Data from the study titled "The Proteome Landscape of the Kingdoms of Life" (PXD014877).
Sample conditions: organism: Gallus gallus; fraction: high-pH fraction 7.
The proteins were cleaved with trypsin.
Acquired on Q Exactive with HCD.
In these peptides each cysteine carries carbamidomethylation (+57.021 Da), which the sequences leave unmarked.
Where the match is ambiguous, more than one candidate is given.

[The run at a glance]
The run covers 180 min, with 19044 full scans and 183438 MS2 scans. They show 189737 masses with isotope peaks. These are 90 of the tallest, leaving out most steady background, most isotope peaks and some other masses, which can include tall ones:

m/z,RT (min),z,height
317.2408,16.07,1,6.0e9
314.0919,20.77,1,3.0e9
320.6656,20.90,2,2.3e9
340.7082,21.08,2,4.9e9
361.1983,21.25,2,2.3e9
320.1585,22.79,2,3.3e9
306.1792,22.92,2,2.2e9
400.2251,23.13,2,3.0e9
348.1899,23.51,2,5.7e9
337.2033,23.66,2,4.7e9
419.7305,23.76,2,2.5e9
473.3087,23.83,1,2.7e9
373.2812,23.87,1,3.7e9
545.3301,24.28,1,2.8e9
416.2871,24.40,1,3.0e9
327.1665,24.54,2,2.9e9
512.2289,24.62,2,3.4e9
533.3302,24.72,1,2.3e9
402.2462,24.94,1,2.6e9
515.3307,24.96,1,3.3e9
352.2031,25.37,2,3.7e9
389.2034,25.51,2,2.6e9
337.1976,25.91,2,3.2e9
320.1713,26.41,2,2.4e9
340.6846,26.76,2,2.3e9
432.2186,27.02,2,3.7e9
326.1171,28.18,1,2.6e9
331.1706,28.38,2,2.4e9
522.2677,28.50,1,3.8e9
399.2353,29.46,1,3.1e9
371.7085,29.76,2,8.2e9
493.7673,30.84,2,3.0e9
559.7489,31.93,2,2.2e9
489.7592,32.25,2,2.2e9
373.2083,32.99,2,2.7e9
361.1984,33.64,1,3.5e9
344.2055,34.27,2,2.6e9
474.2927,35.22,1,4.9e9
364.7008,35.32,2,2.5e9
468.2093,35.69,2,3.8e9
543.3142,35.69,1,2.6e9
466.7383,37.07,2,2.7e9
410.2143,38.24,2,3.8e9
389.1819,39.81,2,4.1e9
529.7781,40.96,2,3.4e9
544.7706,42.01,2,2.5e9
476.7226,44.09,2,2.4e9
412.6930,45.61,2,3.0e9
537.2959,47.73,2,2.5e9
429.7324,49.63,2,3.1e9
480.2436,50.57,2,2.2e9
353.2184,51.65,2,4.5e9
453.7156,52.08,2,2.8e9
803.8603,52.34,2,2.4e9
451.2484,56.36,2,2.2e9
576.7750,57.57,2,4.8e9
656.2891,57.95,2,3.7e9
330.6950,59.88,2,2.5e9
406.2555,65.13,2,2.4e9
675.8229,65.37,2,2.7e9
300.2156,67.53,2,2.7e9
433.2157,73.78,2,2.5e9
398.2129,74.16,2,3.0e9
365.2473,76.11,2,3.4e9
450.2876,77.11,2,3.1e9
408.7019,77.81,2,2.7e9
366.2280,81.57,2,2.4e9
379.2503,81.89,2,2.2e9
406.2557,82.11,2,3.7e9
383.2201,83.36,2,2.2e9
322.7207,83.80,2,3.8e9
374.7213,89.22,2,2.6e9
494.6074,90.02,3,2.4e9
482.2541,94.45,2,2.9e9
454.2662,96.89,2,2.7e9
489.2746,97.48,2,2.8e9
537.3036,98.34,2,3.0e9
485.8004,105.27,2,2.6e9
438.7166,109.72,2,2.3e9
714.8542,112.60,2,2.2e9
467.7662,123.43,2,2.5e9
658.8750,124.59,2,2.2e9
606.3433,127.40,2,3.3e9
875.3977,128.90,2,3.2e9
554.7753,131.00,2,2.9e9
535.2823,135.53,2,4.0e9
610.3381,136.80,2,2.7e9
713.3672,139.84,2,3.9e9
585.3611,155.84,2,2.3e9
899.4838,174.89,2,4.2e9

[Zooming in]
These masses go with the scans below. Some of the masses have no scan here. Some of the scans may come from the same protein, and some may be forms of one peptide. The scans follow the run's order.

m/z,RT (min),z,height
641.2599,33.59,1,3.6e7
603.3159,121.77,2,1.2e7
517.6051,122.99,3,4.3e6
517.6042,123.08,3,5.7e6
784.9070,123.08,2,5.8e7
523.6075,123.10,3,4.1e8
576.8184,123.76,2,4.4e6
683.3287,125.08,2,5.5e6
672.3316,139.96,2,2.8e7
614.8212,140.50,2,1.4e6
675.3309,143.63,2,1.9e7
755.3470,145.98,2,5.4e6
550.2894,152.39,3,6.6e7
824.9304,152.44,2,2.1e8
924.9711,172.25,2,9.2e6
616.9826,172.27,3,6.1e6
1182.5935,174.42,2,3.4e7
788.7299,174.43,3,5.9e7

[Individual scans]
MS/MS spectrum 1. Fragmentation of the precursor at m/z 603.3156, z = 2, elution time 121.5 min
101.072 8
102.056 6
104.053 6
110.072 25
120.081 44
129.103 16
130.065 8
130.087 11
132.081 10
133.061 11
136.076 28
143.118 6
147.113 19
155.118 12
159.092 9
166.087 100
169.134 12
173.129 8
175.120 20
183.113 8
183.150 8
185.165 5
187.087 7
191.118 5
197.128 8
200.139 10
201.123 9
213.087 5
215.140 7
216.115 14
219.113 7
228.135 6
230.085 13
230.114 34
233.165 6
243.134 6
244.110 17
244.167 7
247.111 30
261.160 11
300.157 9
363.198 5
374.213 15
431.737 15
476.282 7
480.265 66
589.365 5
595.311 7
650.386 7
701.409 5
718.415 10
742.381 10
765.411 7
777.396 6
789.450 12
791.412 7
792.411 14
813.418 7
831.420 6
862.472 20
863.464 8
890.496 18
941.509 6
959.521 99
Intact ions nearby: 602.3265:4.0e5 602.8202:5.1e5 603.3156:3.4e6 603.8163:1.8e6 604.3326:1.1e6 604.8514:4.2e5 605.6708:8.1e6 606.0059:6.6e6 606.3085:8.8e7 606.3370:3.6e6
Interpretation: VM(+15.99)PPDLTAFAK
Estimated probability: 0.99
Could also be: none
Marked peaks:
immonium M: 104.053
immonium F: 120.081
y1-H2O: 129.103
y1-NH3: 130.087
y1: 147.113
b2-CH4SO: 183.113
y2-H2O: 200.139
y2-NH3: 201.123
b2: 247.111
y8++: 431.737
y9++: 480.265
int(PPDLTA): 595.311
y6: 650.386
y7: 765.411
y8: 862.472
y9-H2O: 941.509
y9: 959.521

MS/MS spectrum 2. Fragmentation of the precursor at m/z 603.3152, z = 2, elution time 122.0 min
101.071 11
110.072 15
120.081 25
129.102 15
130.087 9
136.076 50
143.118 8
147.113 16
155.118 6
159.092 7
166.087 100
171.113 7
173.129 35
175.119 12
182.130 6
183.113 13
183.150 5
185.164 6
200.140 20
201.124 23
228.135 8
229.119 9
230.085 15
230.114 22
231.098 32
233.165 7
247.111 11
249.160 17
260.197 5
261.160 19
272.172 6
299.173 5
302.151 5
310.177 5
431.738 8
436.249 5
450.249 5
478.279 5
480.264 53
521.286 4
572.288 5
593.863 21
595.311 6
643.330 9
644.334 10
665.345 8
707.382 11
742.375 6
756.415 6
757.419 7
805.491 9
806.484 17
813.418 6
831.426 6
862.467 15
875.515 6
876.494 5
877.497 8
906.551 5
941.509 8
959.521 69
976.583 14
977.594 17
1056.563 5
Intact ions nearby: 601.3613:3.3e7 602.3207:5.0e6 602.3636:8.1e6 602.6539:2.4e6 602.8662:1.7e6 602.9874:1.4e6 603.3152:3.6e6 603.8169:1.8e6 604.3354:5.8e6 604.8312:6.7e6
The same precursor as scan 1. The peaks in common include that scan's b2, y1, y8, y8++, y9 and y9++.
Interpretation: VM(+15.99)PPDLTAFAK
Estimated probability: 0.80
Could also be: none
Marked peaks:
immonium F: 120.081
y1-H2O: 129.102
y1-NH3: 130.087
y1: 147.113
b2-CH4SO: 183.113
y2-H2O: 200.140
y2-NH3: 201.124
b2: 247.111
y8++: 431.738
y9++: 480.264
int(PPDLTA): 595.311
y8: 862.467
y9-H2O: 941.509
y9: 959.521

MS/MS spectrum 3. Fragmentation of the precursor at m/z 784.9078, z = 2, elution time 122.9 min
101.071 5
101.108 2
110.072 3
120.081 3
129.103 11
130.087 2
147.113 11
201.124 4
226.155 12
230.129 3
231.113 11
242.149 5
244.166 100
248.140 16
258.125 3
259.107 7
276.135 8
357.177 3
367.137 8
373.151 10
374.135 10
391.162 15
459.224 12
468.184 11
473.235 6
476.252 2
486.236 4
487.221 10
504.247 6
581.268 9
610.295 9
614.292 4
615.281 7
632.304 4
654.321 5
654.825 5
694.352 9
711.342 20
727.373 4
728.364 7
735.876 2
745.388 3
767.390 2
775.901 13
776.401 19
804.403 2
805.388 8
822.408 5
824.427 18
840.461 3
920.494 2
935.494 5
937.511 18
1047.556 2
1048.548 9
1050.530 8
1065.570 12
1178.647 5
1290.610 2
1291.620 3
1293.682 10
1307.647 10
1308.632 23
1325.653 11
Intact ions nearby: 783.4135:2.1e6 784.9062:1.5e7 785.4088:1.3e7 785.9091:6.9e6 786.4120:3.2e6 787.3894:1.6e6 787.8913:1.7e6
Interpretation: QFDIQLLTHNDPK
Estimated probability: 0.99
Could also be: none
Marked peaks:
a1: 101.071
immonium K: 101.108
immonium H: 110.072
immonium F: 120.081
y1-H2O: 129.103
y1-NH3: 130.087
y1: 147.113
y2-H2O: 226.155
int(IQ): 242.149
y2: 244.166
a2: 248.140
b2-H2O: 258.125
b2-NH3: 259.107
b2: 276.135
int(DIQ): 357.177
int(HND): 367.137
b3-H2O: 373.151
b3-NH3: 374.135
b3: 391.162
int(THND): 468.184
y4: 473.235
a4: 476.252
b4-H2O: 486.236
b4-NH3: 487.221
b4: 504.247
y5: 610.295
b5-H2O: 614.292
b5-NH3: 615.281
b5: 632.304
b11-H2O++: 654.321
b11-H2O++ isotope: 654.825
y6: 711.342
b6-H2O: 727.373
b6-NH3: 728.364
b6: 745.388
parent-H2O++: 775.901
parent-NH3++: 776.401
y7: 824.427
b7-H2O: 840.461
y8: 937.511
y9-H2O: 1047.556
y9-NH3: 1048.548
y9: 1065.570
y10: 1178.647
y11: 1293.682
b11-H2O: 1307.647
b11-NH3: 1308.632
b11: 1325.653

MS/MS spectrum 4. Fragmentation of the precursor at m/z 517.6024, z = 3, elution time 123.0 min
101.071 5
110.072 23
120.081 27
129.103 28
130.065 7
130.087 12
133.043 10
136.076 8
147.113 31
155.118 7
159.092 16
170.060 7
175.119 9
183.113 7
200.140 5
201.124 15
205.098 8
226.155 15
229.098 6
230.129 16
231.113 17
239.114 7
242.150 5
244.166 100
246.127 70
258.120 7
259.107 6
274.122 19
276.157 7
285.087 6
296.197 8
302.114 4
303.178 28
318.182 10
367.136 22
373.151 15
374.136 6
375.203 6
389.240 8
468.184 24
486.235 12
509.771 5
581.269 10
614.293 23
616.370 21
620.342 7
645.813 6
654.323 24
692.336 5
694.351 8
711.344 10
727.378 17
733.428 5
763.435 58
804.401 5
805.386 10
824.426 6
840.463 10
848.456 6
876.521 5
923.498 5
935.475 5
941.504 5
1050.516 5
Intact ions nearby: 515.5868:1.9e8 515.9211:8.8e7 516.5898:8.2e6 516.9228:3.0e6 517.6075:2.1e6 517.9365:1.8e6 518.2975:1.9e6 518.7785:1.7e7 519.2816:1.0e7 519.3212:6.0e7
Against scan 3, the neutral mass is about 18.02 Da lighter. Recurring here: scan 3's y1, y2, y6 and y7. Shifted by that mass: scan 3's b3 to 373.151, b4 to 486.235, b5 to 614.293, b6 to 727.378.
Interpretation: QFD(-18.01)IQLLTHNDPK
Estimated probability: 0.60
Could also be: none
Marked peaks:
a1: 101.071
immonium H: 110.072
immonium F: 120.081
y1-H2O: 129.103
y1-NH3: 130.087
y1: 147.113
y2-H2O: 226.155
y2: 244.166
b2-NH3: 259.107
int(HND): 367.136
b3: 373.151
int(THND): 468.184
b4: 486.235
b5: 614.293
b11-NH3++: 645.813
b11++: 654.323
y6: 711.344
b6: 727.378
y7: 824.426
b7: 840.463
b8-H2O: 923.498
b8: 941.504

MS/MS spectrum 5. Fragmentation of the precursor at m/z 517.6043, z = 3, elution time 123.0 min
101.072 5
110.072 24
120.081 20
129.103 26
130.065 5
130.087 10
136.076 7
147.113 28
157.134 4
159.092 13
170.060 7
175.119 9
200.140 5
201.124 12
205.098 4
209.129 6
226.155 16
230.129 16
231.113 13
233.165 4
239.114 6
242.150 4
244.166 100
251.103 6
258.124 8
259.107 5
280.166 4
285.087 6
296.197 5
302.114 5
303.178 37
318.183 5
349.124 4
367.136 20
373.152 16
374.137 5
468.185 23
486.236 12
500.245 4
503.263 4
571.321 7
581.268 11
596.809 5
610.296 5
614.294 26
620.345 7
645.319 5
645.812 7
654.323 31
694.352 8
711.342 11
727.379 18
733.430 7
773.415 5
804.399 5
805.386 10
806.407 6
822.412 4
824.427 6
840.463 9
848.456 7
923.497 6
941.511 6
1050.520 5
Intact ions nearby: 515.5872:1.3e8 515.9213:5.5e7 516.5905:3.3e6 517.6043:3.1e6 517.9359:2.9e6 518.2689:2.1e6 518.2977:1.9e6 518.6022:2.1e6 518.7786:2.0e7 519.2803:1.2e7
Compared with scan 3, this peptide measures about 18.01 Da lighter. The peaks in common include scan 3's y1, y2, y5, y6 and y7. Shifted by that mass: scan 3's b3 to 373.152, b4 to 486.236, b5 to 614.294, b6 to 727.379.
Interpretation: QFD(-18.01)IQLLTHNDPK
Estimated probability: 0.60
Could also be: none
Marked peaks:
a1: 101.072
immonium H: 110.072
immonium F: 120.081
y1-H2O: 129.103
y1-NH3: 130.087
y1: 147.113
y2-H2O: 226.155
int(TH): 239.114
int(IQ): 242.150
y2: 244.166
b2-H2O: 258.124
b2-NH3: 259.107
int(HND): 367.136
b3: 373.152
int(THND): 468.185
b4: 486.236
b10++: 596.809
y5: 610.296
b5: 614.294
b11-H2O++: 645.319
b11-NH3++: 645.812
b11++: 654.323
y6: 711.342
b6: 727.379
y7: 824.427
b7: 840.463
b8-H2O: 923.497
b8: 941.511

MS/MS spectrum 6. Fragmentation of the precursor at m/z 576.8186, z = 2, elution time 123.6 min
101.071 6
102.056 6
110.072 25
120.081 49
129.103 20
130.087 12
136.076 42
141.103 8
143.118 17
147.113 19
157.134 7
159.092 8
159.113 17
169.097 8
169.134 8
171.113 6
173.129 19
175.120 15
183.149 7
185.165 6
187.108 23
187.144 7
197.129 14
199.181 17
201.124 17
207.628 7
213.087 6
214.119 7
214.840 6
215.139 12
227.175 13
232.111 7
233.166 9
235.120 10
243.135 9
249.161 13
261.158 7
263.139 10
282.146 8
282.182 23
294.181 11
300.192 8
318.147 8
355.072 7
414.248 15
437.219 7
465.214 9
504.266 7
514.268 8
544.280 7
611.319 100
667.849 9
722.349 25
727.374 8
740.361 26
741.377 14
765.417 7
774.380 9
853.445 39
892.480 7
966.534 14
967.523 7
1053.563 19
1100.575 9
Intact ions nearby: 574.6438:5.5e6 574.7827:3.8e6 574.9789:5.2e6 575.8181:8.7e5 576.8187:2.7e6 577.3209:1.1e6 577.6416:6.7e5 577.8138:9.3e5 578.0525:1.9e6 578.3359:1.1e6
Interpretation: VSIIEPGYFK
Estimated probability: 0.99
Could also be: none
Marked peaks:
immonium E: 102.056
immonium F: 120.081
y1-H2O: 129.103
y1-NH3: 130.087
immonium Y: 136.076
y1: 147.113
a2: 159.113
b2-H2O: 169.097
int(SI-CO): 173.129
b2: 187.108
int(II-CO): 199.181
int(SI): 201.124
int(IE-CO): 215.139
int(II): 227.175
int(IE): 243.135
b3-H2O: 282.182
y2: 294.181
b3: 300.192
int(PGY): 318.147
int(PGYF): 465.214
y4: 514.268
y5: 611.319
y6-H2O: 722.349
y6: 740.361
y7: 853.445
y8: 966.534
y9: 1053.563

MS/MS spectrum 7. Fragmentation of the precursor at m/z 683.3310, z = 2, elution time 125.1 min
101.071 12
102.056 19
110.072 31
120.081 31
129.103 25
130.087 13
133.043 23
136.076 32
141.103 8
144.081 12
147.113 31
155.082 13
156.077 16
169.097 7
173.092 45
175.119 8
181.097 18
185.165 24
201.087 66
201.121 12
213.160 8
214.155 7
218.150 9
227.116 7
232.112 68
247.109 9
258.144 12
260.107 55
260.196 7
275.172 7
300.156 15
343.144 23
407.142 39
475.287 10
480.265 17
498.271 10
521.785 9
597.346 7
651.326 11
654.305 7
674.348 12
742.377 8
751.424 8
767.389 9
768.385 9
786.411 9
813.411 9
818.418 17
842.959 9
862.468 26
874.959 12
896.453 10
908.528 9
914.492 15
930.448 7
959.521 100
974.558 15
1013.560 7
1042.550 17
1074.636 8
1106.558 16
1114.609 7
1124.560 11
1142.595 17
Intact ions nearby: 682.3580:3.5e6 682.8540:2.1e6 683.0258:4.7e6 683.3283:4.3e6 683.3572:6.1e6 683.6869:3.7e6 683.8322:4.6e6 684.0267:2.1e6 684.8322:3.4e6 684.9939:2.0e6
Against scan 1, the neutral mass is about 160.03 Da heavier. Shared peaks include scan 1's y1, y8, y9 and y9++. Shifted by that mass: scan 1's b2 to 407.142 (b3 here).
Interpretation: CVM(+15.99)PPDLTAFAK
Estimated probability: 0.80
Could also be: none
Marked peaks:
immonium F: 120.081
y1-H2O: 129.103
y1-NH3: 130.087
a1: 133.043
y1: 147.113
y2-NH3: 201.121
y2: 218.150
a2: 232.112
b2: 260.107
b3-CH4SO: 343.144
b3: 407.142
y9++: 480.265
y8: 862.468
y9: 959.521
y10: 1106.558

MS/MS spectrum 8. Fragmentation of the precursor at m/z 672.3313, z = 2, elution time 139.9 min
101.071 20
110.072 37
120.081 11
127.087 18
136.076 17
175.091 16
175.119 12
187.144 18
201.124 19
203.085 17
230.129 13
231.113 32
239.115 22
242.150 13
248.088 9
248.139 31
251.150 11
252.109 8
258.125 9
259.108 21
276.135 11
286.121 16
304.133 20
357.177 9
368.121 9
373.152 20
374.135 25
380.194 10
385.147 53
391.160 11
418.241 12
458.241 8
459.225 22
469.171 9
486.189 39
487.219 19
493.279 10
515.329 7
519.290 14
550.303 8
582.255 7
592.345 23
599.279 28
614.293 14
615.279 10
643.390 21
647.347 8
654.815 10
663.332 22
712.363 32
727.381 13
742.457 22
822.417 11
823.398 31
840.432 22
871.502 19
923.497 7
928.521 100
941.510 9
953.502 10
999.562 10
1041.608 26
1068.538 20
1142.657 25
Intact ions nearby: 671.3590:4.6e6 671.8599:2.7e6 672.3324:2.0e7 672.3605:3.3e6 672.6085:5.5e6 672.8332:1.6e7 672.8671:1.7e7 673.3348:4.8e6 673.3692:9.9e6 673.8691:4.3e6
Relative to scan 3, this peptide measures about 225.15 Da lighter. Recurring here: scan 3's b2 and b3. Shifted by that mass: that scan's y4 to 248.088 (y2 here), y5 to 385.147 (y3 here), y6 to 486.189 (y4 here), y7 to 599.279 (y5 here), y8 to 712.363 (y6 here).
Interpretation: QFDIQLLTHND
Estimated probability: 0.99
Could also be: none
Marked peaks:
a1: 101.071
immonium H: 110.072
immonium F: 120.081
int(TH): 239.115
int(IQ): 242.150
y2: 248.088
a2: 248.139
int(HN): 252.109
b2-H2O: 258.125
b2-NH3: 259.108
b2: 276.135
int(DIQ): 357.177
y3-NH3: 368.121
b3-H2O: 373.152
b3-NH3: 374.135
y3: 385.147
b3: 391.160
y4-NH3: 469.171
y4: 486.189
b4-NH3: 487.219
y5-NH3: 582.255
y5: 599.279
b5-H2O: 614.293
b5-NH3: 615.279
parent-H2O++: 663.332
y6: 712.363
b6-H2O: 727.381
y7-H2O: 822.417
y7-NH3: 823.398
y7: 840.432
b8-H2O: 941.510
y8: 953.502
y9: 1068.538

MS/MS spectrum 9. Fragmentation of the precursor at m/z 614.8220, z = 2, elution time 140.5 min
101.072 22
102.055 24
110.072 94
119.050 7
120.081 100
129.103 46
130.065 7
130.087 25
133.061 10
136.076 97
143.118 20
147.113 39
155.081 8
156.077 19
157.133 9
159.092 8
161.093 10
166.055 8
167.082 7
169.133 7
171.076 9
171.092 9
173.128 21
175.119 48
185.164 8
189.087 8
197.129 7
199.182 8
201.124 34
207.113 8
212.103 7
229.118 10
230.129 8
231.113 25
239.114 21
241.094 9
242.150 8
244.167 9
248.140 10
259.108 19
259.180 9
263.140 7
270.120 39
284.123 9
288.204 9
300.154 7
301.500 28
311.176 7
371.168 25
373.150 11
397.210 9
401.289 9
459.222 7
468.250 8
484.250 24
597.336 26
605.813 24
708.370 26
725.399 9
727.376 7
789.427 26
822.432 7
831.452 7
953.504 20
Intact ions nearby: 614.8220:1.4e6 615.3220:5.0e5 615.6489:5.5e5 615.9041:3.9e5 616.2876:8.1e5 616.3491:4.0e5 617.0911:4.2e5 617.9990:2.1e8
Compared with scan 8, this peptide measures about 115.02 Da lighter. Moved by the same mass: that scan's y4 to 371.168 (y3 here), y5 to 484.250 (y4 here), y6 to 597.336 (y5 here), y7 to 725.399 (y6 here), y9 to 953.504 (y8 here).
Interpretation: QFDIQLLTHN
Estimated probability: 0.99
Could also be: none
Marked peaks:
a1: 101.072
immonium H: 110.072
immonium F: 120.081
y1: 133.061
a2: 248.140
b2-NH3: 259.108
y2: 270.120
y3: 371.168
b3-H2O: 373.150
y8-H2O++: 468.250
y4: 484.250
y5: 597.336
parent-H2O++: 605.813
y6-NH3: 708.370
y6: 725.399
b6-H2O: 727.376
y8: 953.504

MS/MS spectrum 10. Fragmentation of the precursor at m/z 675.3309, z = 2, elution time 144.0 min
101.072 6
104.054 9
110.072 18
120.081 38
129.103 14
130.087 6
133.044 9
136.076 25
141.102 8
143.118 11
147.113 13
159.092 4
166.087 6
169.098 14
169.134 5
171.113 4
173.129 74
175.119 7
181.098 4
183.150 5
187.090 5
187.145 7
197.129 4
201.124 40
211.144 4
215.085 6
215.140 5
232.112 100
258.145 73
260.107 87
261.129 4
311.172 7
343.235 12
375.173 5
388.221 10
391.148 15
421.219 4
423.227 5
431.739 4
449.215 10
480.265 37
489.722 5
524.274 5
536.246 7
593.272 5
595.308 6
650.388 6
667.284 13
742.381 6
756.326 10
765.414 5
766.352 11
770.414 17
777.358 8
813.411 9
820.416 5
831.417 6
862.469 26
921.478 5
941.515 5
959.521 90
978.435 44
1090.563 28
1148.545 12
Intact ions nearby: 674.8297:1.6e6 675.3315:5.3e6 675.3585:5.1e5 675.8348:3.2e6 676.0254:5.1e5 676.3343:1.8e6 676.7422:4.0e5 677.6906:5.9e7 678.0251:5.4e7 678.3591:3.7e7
Relative to scan 1, this peptide measures about 144.03 Da heavier. Shared peaks include that scan's y1, y6, y7, y8, y8++, y9 and y9++. Moved by the same mass: that scan's b2 to 391.148 (b3 here).
Interpretation: CVMPPDLTAFAK
Estimated probability: 0.99
Could also be: none
Marked peaks:
immonium M: 104.054
immonium F: 120.081
y1-H2O: 129.103
y1-NH3: 130.087
a1: 133.044
y1: 147.113
int(LT-CO): 187.145
int(LT-H2O): 197.129
y2-NH3: 201.124
int(LT): 215.140
a2: 232.112
b2: 260.107
b3: 391.148
y8-NH3++: 423.227
y8++: 431.739
y9++: 480.265
int(PPDLT): 524.274
int(PPDLTA): 595.308
y6: 650.388
y7: 765.414
y8: 862.469
y9-H2O: 941.515
y9: 959.521
y10: 1090.563

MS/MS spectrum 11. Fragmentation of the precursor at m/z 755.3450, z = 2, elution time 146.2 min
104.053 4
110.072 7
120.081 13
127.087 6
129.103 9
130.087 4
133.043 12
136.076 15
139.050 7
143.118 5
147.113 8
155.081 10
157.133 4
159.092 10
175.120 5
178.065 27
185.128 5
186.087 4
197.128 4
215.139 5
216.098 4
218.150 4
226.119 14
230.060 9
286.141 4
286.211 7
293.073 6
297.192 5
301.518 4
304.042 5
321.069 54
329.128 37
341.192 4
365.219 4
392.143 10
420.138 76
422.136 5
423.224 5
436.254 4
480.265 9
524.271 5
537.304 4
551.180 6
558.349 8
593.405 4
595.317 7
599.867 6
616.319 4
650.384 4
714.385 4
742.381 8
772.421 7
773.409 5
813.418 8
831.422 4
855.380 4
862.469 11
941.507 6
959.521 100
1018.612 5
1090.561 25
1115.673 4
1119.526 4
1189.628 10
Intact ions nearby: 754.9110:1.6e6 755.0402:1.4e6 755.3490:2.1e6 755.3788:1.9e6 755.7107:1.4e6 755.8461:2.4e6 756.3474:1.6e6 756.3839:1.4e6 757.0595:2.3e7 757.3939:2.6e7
Against scan 10, this peptide measures about 160.03 Da heavier. Shared peaks include that scan's y1, y6, y8, y9, y9++ and y10. Shifted by that mass: that scan's b2 to 420.138 (b3 here), b3 to 551.180 (b4 here).
Interpretation: CCVMPPDLTAFAK
Estimated probability: 0.99
Could also be: none
Marked peaks:
immonium M: 104.053
immonium F: 120.081
y1-H2O: 129.103
y1-NH3: 130.087
a1: 133.043
y1: 147.113
int(LT-H2O): 197.128
int(LT): 215.139
y2: 218.150
a2: 293.073
b2: 321.069
y3: 365.219
a3: 392.143
b3: 420.138
y8-NH3++: 423.224
y4: 436.254
y9++: 480.265
int(PPDLT): 524.271
y5: 537.304
b4: 551.180
y11++: 595.317
y6: 650.384
y8: 862.469
y9-H2O: 941.507
y9: 959.521
y10: 1090.561
y11: 1189.628

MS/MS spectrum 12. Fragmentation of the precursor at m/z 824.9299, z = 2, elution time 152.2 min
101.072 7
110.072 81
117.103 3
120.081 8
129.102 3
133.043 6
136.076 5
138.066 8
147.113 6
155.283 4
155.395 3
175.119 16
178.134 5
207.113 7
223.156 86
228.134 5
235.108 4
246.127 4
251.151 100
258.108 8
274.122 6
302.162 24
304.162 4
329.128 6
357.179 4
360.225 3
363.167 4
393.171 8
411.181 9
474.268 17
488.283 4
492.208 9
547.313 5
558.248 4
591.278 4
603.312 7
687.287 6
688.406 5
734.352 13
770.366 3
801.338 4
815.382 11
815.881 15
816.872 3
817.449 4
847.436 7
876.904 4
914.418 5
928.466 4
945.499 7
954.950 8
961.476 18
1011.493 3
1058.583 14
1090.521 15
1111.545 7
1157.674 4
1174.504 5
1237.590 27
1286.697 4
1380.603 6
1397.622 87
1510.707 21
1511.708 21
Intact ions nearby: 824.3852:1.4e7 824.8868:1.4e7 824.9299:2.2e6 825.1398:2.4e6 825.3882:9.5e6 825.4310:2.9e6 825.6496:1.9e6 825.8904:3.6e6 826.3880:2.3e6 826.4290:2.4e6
Interpretation: SFQEVLQESIQNVK
Estimated probability: 0.90
Could also be: none
Marked peaks:
immonium Q: 101.072
immonium F: 120.081
y1-H2O: 129.102
y1: 147.113
a2: 207.113
b2: 235.108
y3: 360.225
b3: 363.167
y4: 488.283
b4: 492.208
b5: 591.278
y6: 688.406
y7: 817.449
y8-NH3: 928.466
y8: 945.499
b8: 961.476
y9: 1058.583
y11: 1286.697

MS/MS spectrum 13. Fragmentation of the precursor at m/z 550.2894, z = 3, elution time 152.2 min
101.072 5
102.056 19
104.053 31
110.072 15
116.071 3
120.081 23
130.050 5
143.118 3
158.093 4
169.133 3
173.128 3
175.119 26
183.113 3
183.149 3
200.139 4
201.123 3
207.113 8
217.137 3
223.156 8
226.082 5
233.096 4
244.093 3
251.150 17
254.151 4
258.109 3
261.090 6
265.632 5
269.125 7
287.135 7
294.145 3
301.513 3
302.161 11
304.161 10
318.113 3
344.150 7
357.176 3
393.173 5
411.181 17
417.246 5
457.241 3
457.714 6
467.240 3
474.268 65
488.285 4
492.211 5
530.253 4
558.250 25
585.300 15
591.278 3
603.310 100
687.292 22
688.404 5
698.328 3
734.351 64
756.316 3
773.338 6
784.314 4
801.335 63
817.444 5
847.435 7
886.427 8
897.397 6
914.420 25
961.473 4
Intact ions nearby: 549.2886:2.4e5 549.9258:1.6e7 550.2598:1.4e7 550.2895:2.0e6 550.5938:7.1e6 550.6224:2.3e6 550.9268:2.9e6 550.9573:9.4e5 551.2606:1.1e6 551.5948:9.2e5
Interpretation: SFQEVLQESIQNVK
Estimated probability: 0.45
Could also be: none
Marked peaks:
immonium Q: 101.072
immonium E: 102.056
immonium F: 120.081
a2: 207.113
y4: 488.285
b4: 492.211
b5: 591.278
y6: 688.404
y7: 817.444
b8: 961.473

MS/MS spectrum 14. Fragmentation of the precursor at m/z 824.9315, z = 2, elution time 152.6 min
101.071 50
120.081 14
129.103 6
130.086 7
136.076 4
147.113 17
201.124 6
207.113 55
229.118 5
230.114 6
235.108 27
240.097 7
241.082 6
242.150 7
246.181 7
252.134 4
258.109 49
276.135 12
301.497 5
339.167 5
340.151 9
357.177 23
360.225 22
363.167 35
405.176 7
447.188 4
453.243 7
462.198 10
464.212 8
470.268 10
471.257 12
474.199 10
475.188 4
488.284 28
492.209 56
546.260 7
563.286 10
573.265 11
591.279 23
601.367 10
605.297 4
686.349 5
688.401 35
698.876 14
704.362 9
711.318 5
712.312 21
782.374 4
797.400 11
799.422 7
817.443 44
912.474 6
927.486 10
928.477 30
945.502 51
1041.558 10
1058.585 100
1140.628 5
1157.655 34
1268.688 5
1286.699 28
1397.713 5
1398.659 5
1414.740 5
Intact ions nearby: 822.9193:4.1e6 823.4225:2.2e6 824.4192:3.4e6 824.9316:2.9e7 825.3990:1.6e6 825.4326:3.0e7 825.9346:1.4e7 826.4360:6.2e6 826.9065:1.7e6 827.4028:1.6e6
Same precursor as scan 12 and at about the same time. Recurring here: that scan's y1, y3, y4, y6, y7, y8, y9 and y11.
Interpretation: SFQEVLQESIQNVK
Estimated probability: 0.99
Could also be: none
Marked peaks:
immonium Q: 101.071
immonium F: 120.081
y1-H2O: 129.103
y1-NH3: 130.086
y1: 147.113
int(SI): 201.124
a2: 207.113
int(EV): 229.118
int(QE-CO): 230.114
b2: 235.108
int(QE-H2O): 240.097
int(LQ): 242.150
y2: 246.181
int(QE): 258.109
int(FQ): 276.135
int(QEV-H2O): 339.167
int(QEV): 357.177
y3: 360.225
b3: 363.167
int(FQE): 405.176
a4: 464.212
y4-NH3: 471.257
b4-H2O: 474.199
b4-NH3: 475.188
y4: 488.284
b4: 492.209
a5: 563.286
b5-H2O: 573.265
b5: 591.279
y5: 601.367
b6-H2O: 686.349
y6: 688.401
y12-H2O++: 698.876
b6: 704.362
y7: 817.443
y8-H2O: 927.486
y8-NH3: 928.477
y8: 945.502
y9-NH3: 1041.558
y9: 1058.585
y10-NH3: 1140.628
y10: 1157.655
y11-H2O: 1268.688
y11: 1286.699

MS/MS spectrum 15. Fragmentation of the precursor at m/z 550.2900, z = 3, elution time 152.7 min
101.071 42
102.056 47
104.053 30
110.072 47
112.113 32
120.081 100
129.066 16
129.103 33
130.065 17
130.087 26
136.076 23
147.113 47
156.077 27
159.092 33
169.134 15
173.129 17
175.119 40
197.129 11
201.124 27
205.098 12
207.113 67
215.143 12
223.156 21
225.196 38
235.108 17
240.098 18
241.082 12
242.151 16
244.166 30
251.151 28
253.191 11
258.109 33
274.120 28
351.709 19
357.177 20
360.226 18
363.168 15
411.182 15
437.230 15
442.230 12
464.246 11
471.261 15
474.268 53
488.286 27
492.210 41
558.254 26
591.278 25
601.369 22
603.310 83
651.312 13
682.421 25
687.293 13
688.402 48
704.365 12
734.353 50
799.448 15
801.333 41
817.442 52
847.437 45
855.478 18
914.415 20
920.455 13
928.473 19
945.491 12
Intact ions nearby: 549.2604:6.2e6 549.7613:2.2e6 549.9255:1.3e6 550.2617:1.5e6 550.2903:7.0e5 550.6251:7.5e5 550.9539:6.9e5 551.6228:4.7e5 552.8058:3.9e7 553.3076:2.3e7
Same neutral mass as scan 14, at another charge and at about the same time. Recurring here: that scan's b5, b6, y1, y3, y4, y5, y6 and y7.
Interpretation: SFQEVLQESIQNVK
Estimated probability: 0.99
Could also be: none
Marked peaks:
immonium Q: 101.071
immonium E: 102.056
immonium F: 120.081
y1-H2O: 129.103
y1-NH3: 130.087
y1: 147.113
a2: 207.113
b2: 235.108
int(QEV): 357.177
y3: 360.226
b3: 363.168
y8-H2O++: 464.246
y4-NH3: 471.261
y4: 488.286
b4: 492.210
b5: 591.278
y5: 601.369
y6: 688.402
b6: 704.365
y7: 817.442
y8-NH3: 928.473

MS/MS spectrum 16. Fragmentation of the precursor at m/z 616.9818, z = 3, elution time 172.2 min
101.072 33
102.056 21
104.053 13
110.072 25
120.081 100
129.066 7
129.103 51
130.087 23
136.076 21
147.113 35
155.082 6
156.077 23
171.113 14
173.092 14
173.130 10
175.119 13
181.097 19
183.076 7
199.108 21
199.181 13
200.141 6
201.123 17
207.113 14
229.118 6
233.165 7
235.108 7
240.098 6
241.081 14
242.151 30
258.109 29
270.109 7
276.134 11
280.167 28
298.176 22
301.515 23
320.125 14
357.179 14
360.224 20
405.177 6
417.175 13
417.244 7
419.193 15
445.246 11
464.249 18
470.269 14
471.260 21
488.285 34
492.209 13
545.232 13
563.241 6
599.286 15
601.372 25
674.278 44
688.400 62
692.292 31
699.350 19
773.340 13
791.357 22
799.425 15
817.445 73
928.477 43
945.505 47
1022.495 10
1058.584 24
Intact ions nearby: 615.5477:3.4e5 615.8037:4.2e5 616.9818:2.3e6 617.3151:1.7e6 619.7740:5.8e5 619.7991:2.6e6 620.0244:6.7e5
Against scan 14, the neutral mass is about 200.08 Da heavier. Shared peaks include that scan's y1, y3, y4, y5, y6, y7, y8 and y9. Shifted by that mass: scan 14's b3 to 563.241 (b5 here), b4 to 692.292 (b6 here), b5 to 791.357 (b7 here).
Interpretation: EASFQEVLQESIQNVK
Estimated probability: 0.99
Could also be: none
Marked peaks:
immonium Q: 101.072
a1: 102.056
immonium F: 120.081
y1-H2O: 129.103
y1-NH3: 130.087
y1: 147.113
a2: 173.092
int(SI-CO): 173.130
b2-H2O: 183.076
int(SI): 201.123
int(SF-CO): 207.113
int(EV): 229.118
int(SF): 235.108
int(QE-H2O): 240.098
int(LQ): 242.151
int(QE): 258.109
b3-H2O: 270.109
int(FQ): 276.134
int(QEV): 357.179
y3: 360.224
int(FQE): 405.177
b4-H2O: 417.175
y8-H2O++: 464.249
y4-NH3: 471.260
y4: 488.285
int(SFQE): 492.209
b5-H2O: 545.232
b5: 563.241
y5: 601.372
b6-H2O: 674.278
y6: 688.400
b6: 692.292
b7-H2O: 773.340
b7: 791.357
y7-H2O: 799.425
y7: 817.445
y8-NH3: 928.477
y8: 945.505
y9: 1058.584

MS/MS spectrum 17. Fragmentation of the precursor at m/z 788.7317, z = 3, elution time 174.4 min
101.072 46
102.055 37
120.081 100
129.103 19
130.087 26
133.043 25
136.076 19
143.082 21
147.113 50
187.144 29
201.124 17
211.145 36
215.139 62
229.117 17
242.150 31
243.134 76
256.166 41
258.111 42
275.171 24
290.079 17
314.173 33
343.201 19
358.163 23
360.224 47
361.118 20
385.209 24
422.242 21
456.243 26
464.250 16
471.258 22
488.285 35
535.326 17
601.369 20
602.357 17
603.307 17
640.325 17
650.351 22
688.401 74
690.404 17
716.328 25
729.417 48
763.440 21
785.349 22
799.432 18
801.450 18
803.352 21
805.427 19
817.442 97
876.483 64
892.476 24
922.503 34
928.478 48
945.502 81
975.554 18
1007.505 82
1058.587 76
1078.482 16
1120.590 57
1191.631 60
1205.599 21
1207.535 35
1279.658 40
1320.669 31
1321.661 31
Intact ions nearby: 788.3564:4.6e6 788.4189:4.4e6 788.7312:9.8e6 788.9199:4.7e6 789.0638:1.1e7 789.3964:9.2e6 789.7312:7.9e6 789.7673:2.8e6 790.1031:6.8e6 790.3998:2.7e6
Relative to scan 16, this peptide measures about 515.25 Da heavier. Recurring here: scan 16's y1, y3, y4, y5, y6, y7, y8 and y9. Moved by the same mass: scan 16's b5 to 1078.482 (b9 here), b6 to 1207.535 (b10 here).
Interpretation: ELLCEASFQEVLQESIQNVK
Estimated probability: 0.99
Could also be: none
Marked peaks:
immonium Q: 101.072
a1: 102.055
immonium F: 120.081
y1-H2O: 129.103
y1-NH3: 130.087
immonium C(cam): 133.043
y1: 147.113
int(SI): 201.124
a2: 215.139
int(EV): 229.117
int(LQ): 242.150
b2: 243.134
int(QE): 258.111
int(CE): 290.079
y3-NH3: 343.201
y3: 360.224
int(CEA): 361.118
y8-H2O++: 464.250
y4-NH3: 471.258
y4: 488.285
y5: 601.369
y6: 688.401
b6: 716.328
b7-H2O: 785.349
y7-H2O: 799.432
b7: 803.352
y7: 817.442
y8-NH3: 928.478
y8: 945.502
y9: 1058.587
b9: 1078.482
b10: 1207.535

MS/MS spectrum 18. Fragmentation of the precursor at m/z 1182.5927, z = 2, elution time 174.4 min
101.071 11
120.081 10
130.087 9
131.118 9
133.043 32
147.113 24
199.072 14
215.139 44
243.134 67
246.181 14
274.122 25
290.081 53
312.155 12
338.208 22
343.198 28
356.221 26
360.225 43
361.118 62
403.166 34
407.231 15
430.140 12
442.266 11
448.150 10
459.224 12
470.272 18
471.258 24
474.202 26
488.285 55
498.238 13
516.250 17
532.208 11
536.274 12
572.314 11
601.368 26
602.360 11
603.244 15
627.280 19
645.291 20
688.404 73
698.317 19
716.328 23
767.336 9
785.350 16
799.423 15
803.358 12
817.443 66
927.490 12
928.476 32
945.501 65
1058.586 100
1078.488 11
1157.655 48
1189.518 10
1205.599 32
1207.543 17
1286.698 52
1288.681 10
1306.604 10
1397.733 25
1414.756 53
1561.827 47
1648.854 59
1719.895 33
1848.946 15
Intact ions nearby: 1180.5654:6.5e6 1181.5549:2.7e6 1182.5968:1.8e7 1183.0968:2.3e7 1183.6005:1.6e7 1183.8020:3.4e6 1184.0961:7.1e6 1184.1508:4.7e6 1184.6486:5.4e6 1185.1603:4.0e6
The same neutral mass as scan 17, in a different charge state and at about the same time. The peaks in common include scan 17's y1, y3, y4, y5, y6, y7, y8 and y9.
Interpretation: ELLCEASFQEVLQESIQNVK
Estimated probability: 0.99
Could also be: none
Marked peaks:
immonium Q: 101.071
immonium F: 120.081
y1-NH3: 130.087
immonium C(cam): 133.043
y1: 147.113
a2: 215.139
b2: 243.134
y2: 246.181
int(LC): 274.122
int(CE): 290.081
b3-H2O: 338.208
y3-NH3: 343.198
b3: 356.221
y3: 360.225
int(CEA): 361.118
int(LCE): 403.166
int(CEAS): 448.150
y4-H2O: 470.272
y4-NH3: 471.258
int(LCEA): 474.202
y4: 488.285
b4-H2O: 498.238
b4: 516.250
y5: 601.368
b5-H2O: 627.280
b5: 645.291
y6: 688.404
b6-H2O: 698.317
b6: 716.328
b7-H2O: 785.350
b7: 803.358
y7: 817.443
y8-H2O: 927.490
y8-NH3: 928.476
y8: 945.501
y9: 1058.586
b9: 1078.488
y10: 1157.655
b10-H2O: 1189.518
b10: 1207.543
y11: 1286.698
b11: 1306.604
y12-NH3: 1397.733
y12: 1414.756
y13: 1561.827
y14: 1648.854
y15: 1719.895
y16: 1848.946

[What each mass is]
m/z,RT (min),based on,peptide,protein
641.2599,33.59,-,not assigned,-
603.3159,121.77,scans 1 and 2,VM(+15.99)PPDLTAFAK,Glutamate--cysteine ligase regulatory subunit (Q5ZL03)
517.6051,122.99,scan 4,QFD(-18.01)IQLLTHNDPK (uncertain),"Glutamate--cysteine ligase regulatory subunit (Q5ZL03), if the peptide is right"
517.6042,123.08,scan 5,QFD(-18.01)IQLLTHNDPK (uncertain),"Glutamate--cysteine ligase regulatory subunit (Q5ZL03), if the peptide is right"
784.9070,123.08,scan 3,QFDIQLLTHNDPK,Glutamate--cysteine ligase regulatory subunit (Q5ZL03)
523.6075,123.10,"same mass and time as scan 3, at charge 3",QFDIQLLTHNDPK,Glutamate--cysteine ligase regulatory subunit (Q5ZL03)
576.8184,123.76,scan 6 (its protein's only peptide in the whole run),VSIIEPGYFK,RDH16 (rests on one peptide)
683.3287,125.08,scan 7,CVM(+15.99)PPDLTAFAK (uncertain),"Glutamate--cysteine ligase regulatory subunit (Q5ZL03), if the peptide is right"
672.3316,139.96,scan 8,QFDIQLLTHND,Glutamate--cysteine ligase regulatory subunit (Q5ZL03)
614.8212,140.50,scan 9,QFDIQLLTHN,Glutamate--cysteine ligase regulatory subunit (Q5ZL03)
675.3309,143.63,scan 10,CVMPPDLTAFAK,Glutamate--cysteine ligase regulatory subunit (Q5ZL03)
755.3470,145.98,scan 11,CCVMPPDLTAFAK,Glutamate--cysteine ligase regulatory subunit (Q5ZL03)
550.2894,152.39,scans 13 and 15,SFQEVLQESIQNVK,Glutamate--cysteine ligase regulatory subunit (Q5ZL03)
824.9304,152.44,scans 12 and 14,SFQEVLQESIQNVK,Glutamate--cysteine ligase regulatory subunit (Q5ZL03)
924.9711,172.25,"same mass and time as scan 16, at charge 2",EASFQEVLQESIQNVK,Glutamate--cysteine ligase regulatory subunit (Q5ZL03)
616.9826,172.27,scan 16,EASFQEVLQESIQNVK,Glutamate--cysteine ligase regulatory subunit (Q5ZL03)
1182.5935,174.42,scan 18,ELLCEASFQEVLQESIQNVK,Glutamate--cysteine ligase regulatory subunit (Q5ZL03)
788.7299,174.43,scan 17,ELLCEASFQEVLQESIQNVK,Glutamate--cysteine ligase regulatory subunit (Q5ZL03)

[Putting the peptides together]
- Scans 1, 3, 8, 9, 10, 11, 12, 14, 15, 16, 17 and 18: 9 peptides of Glutamate--cysteine ligase regulatory subunit (RCJMB04_8g18, Q5ZL03). These scans cover residues 190-235 of its 271 residues. Scans 2, 4, 5, 7 and 13 may belong here too.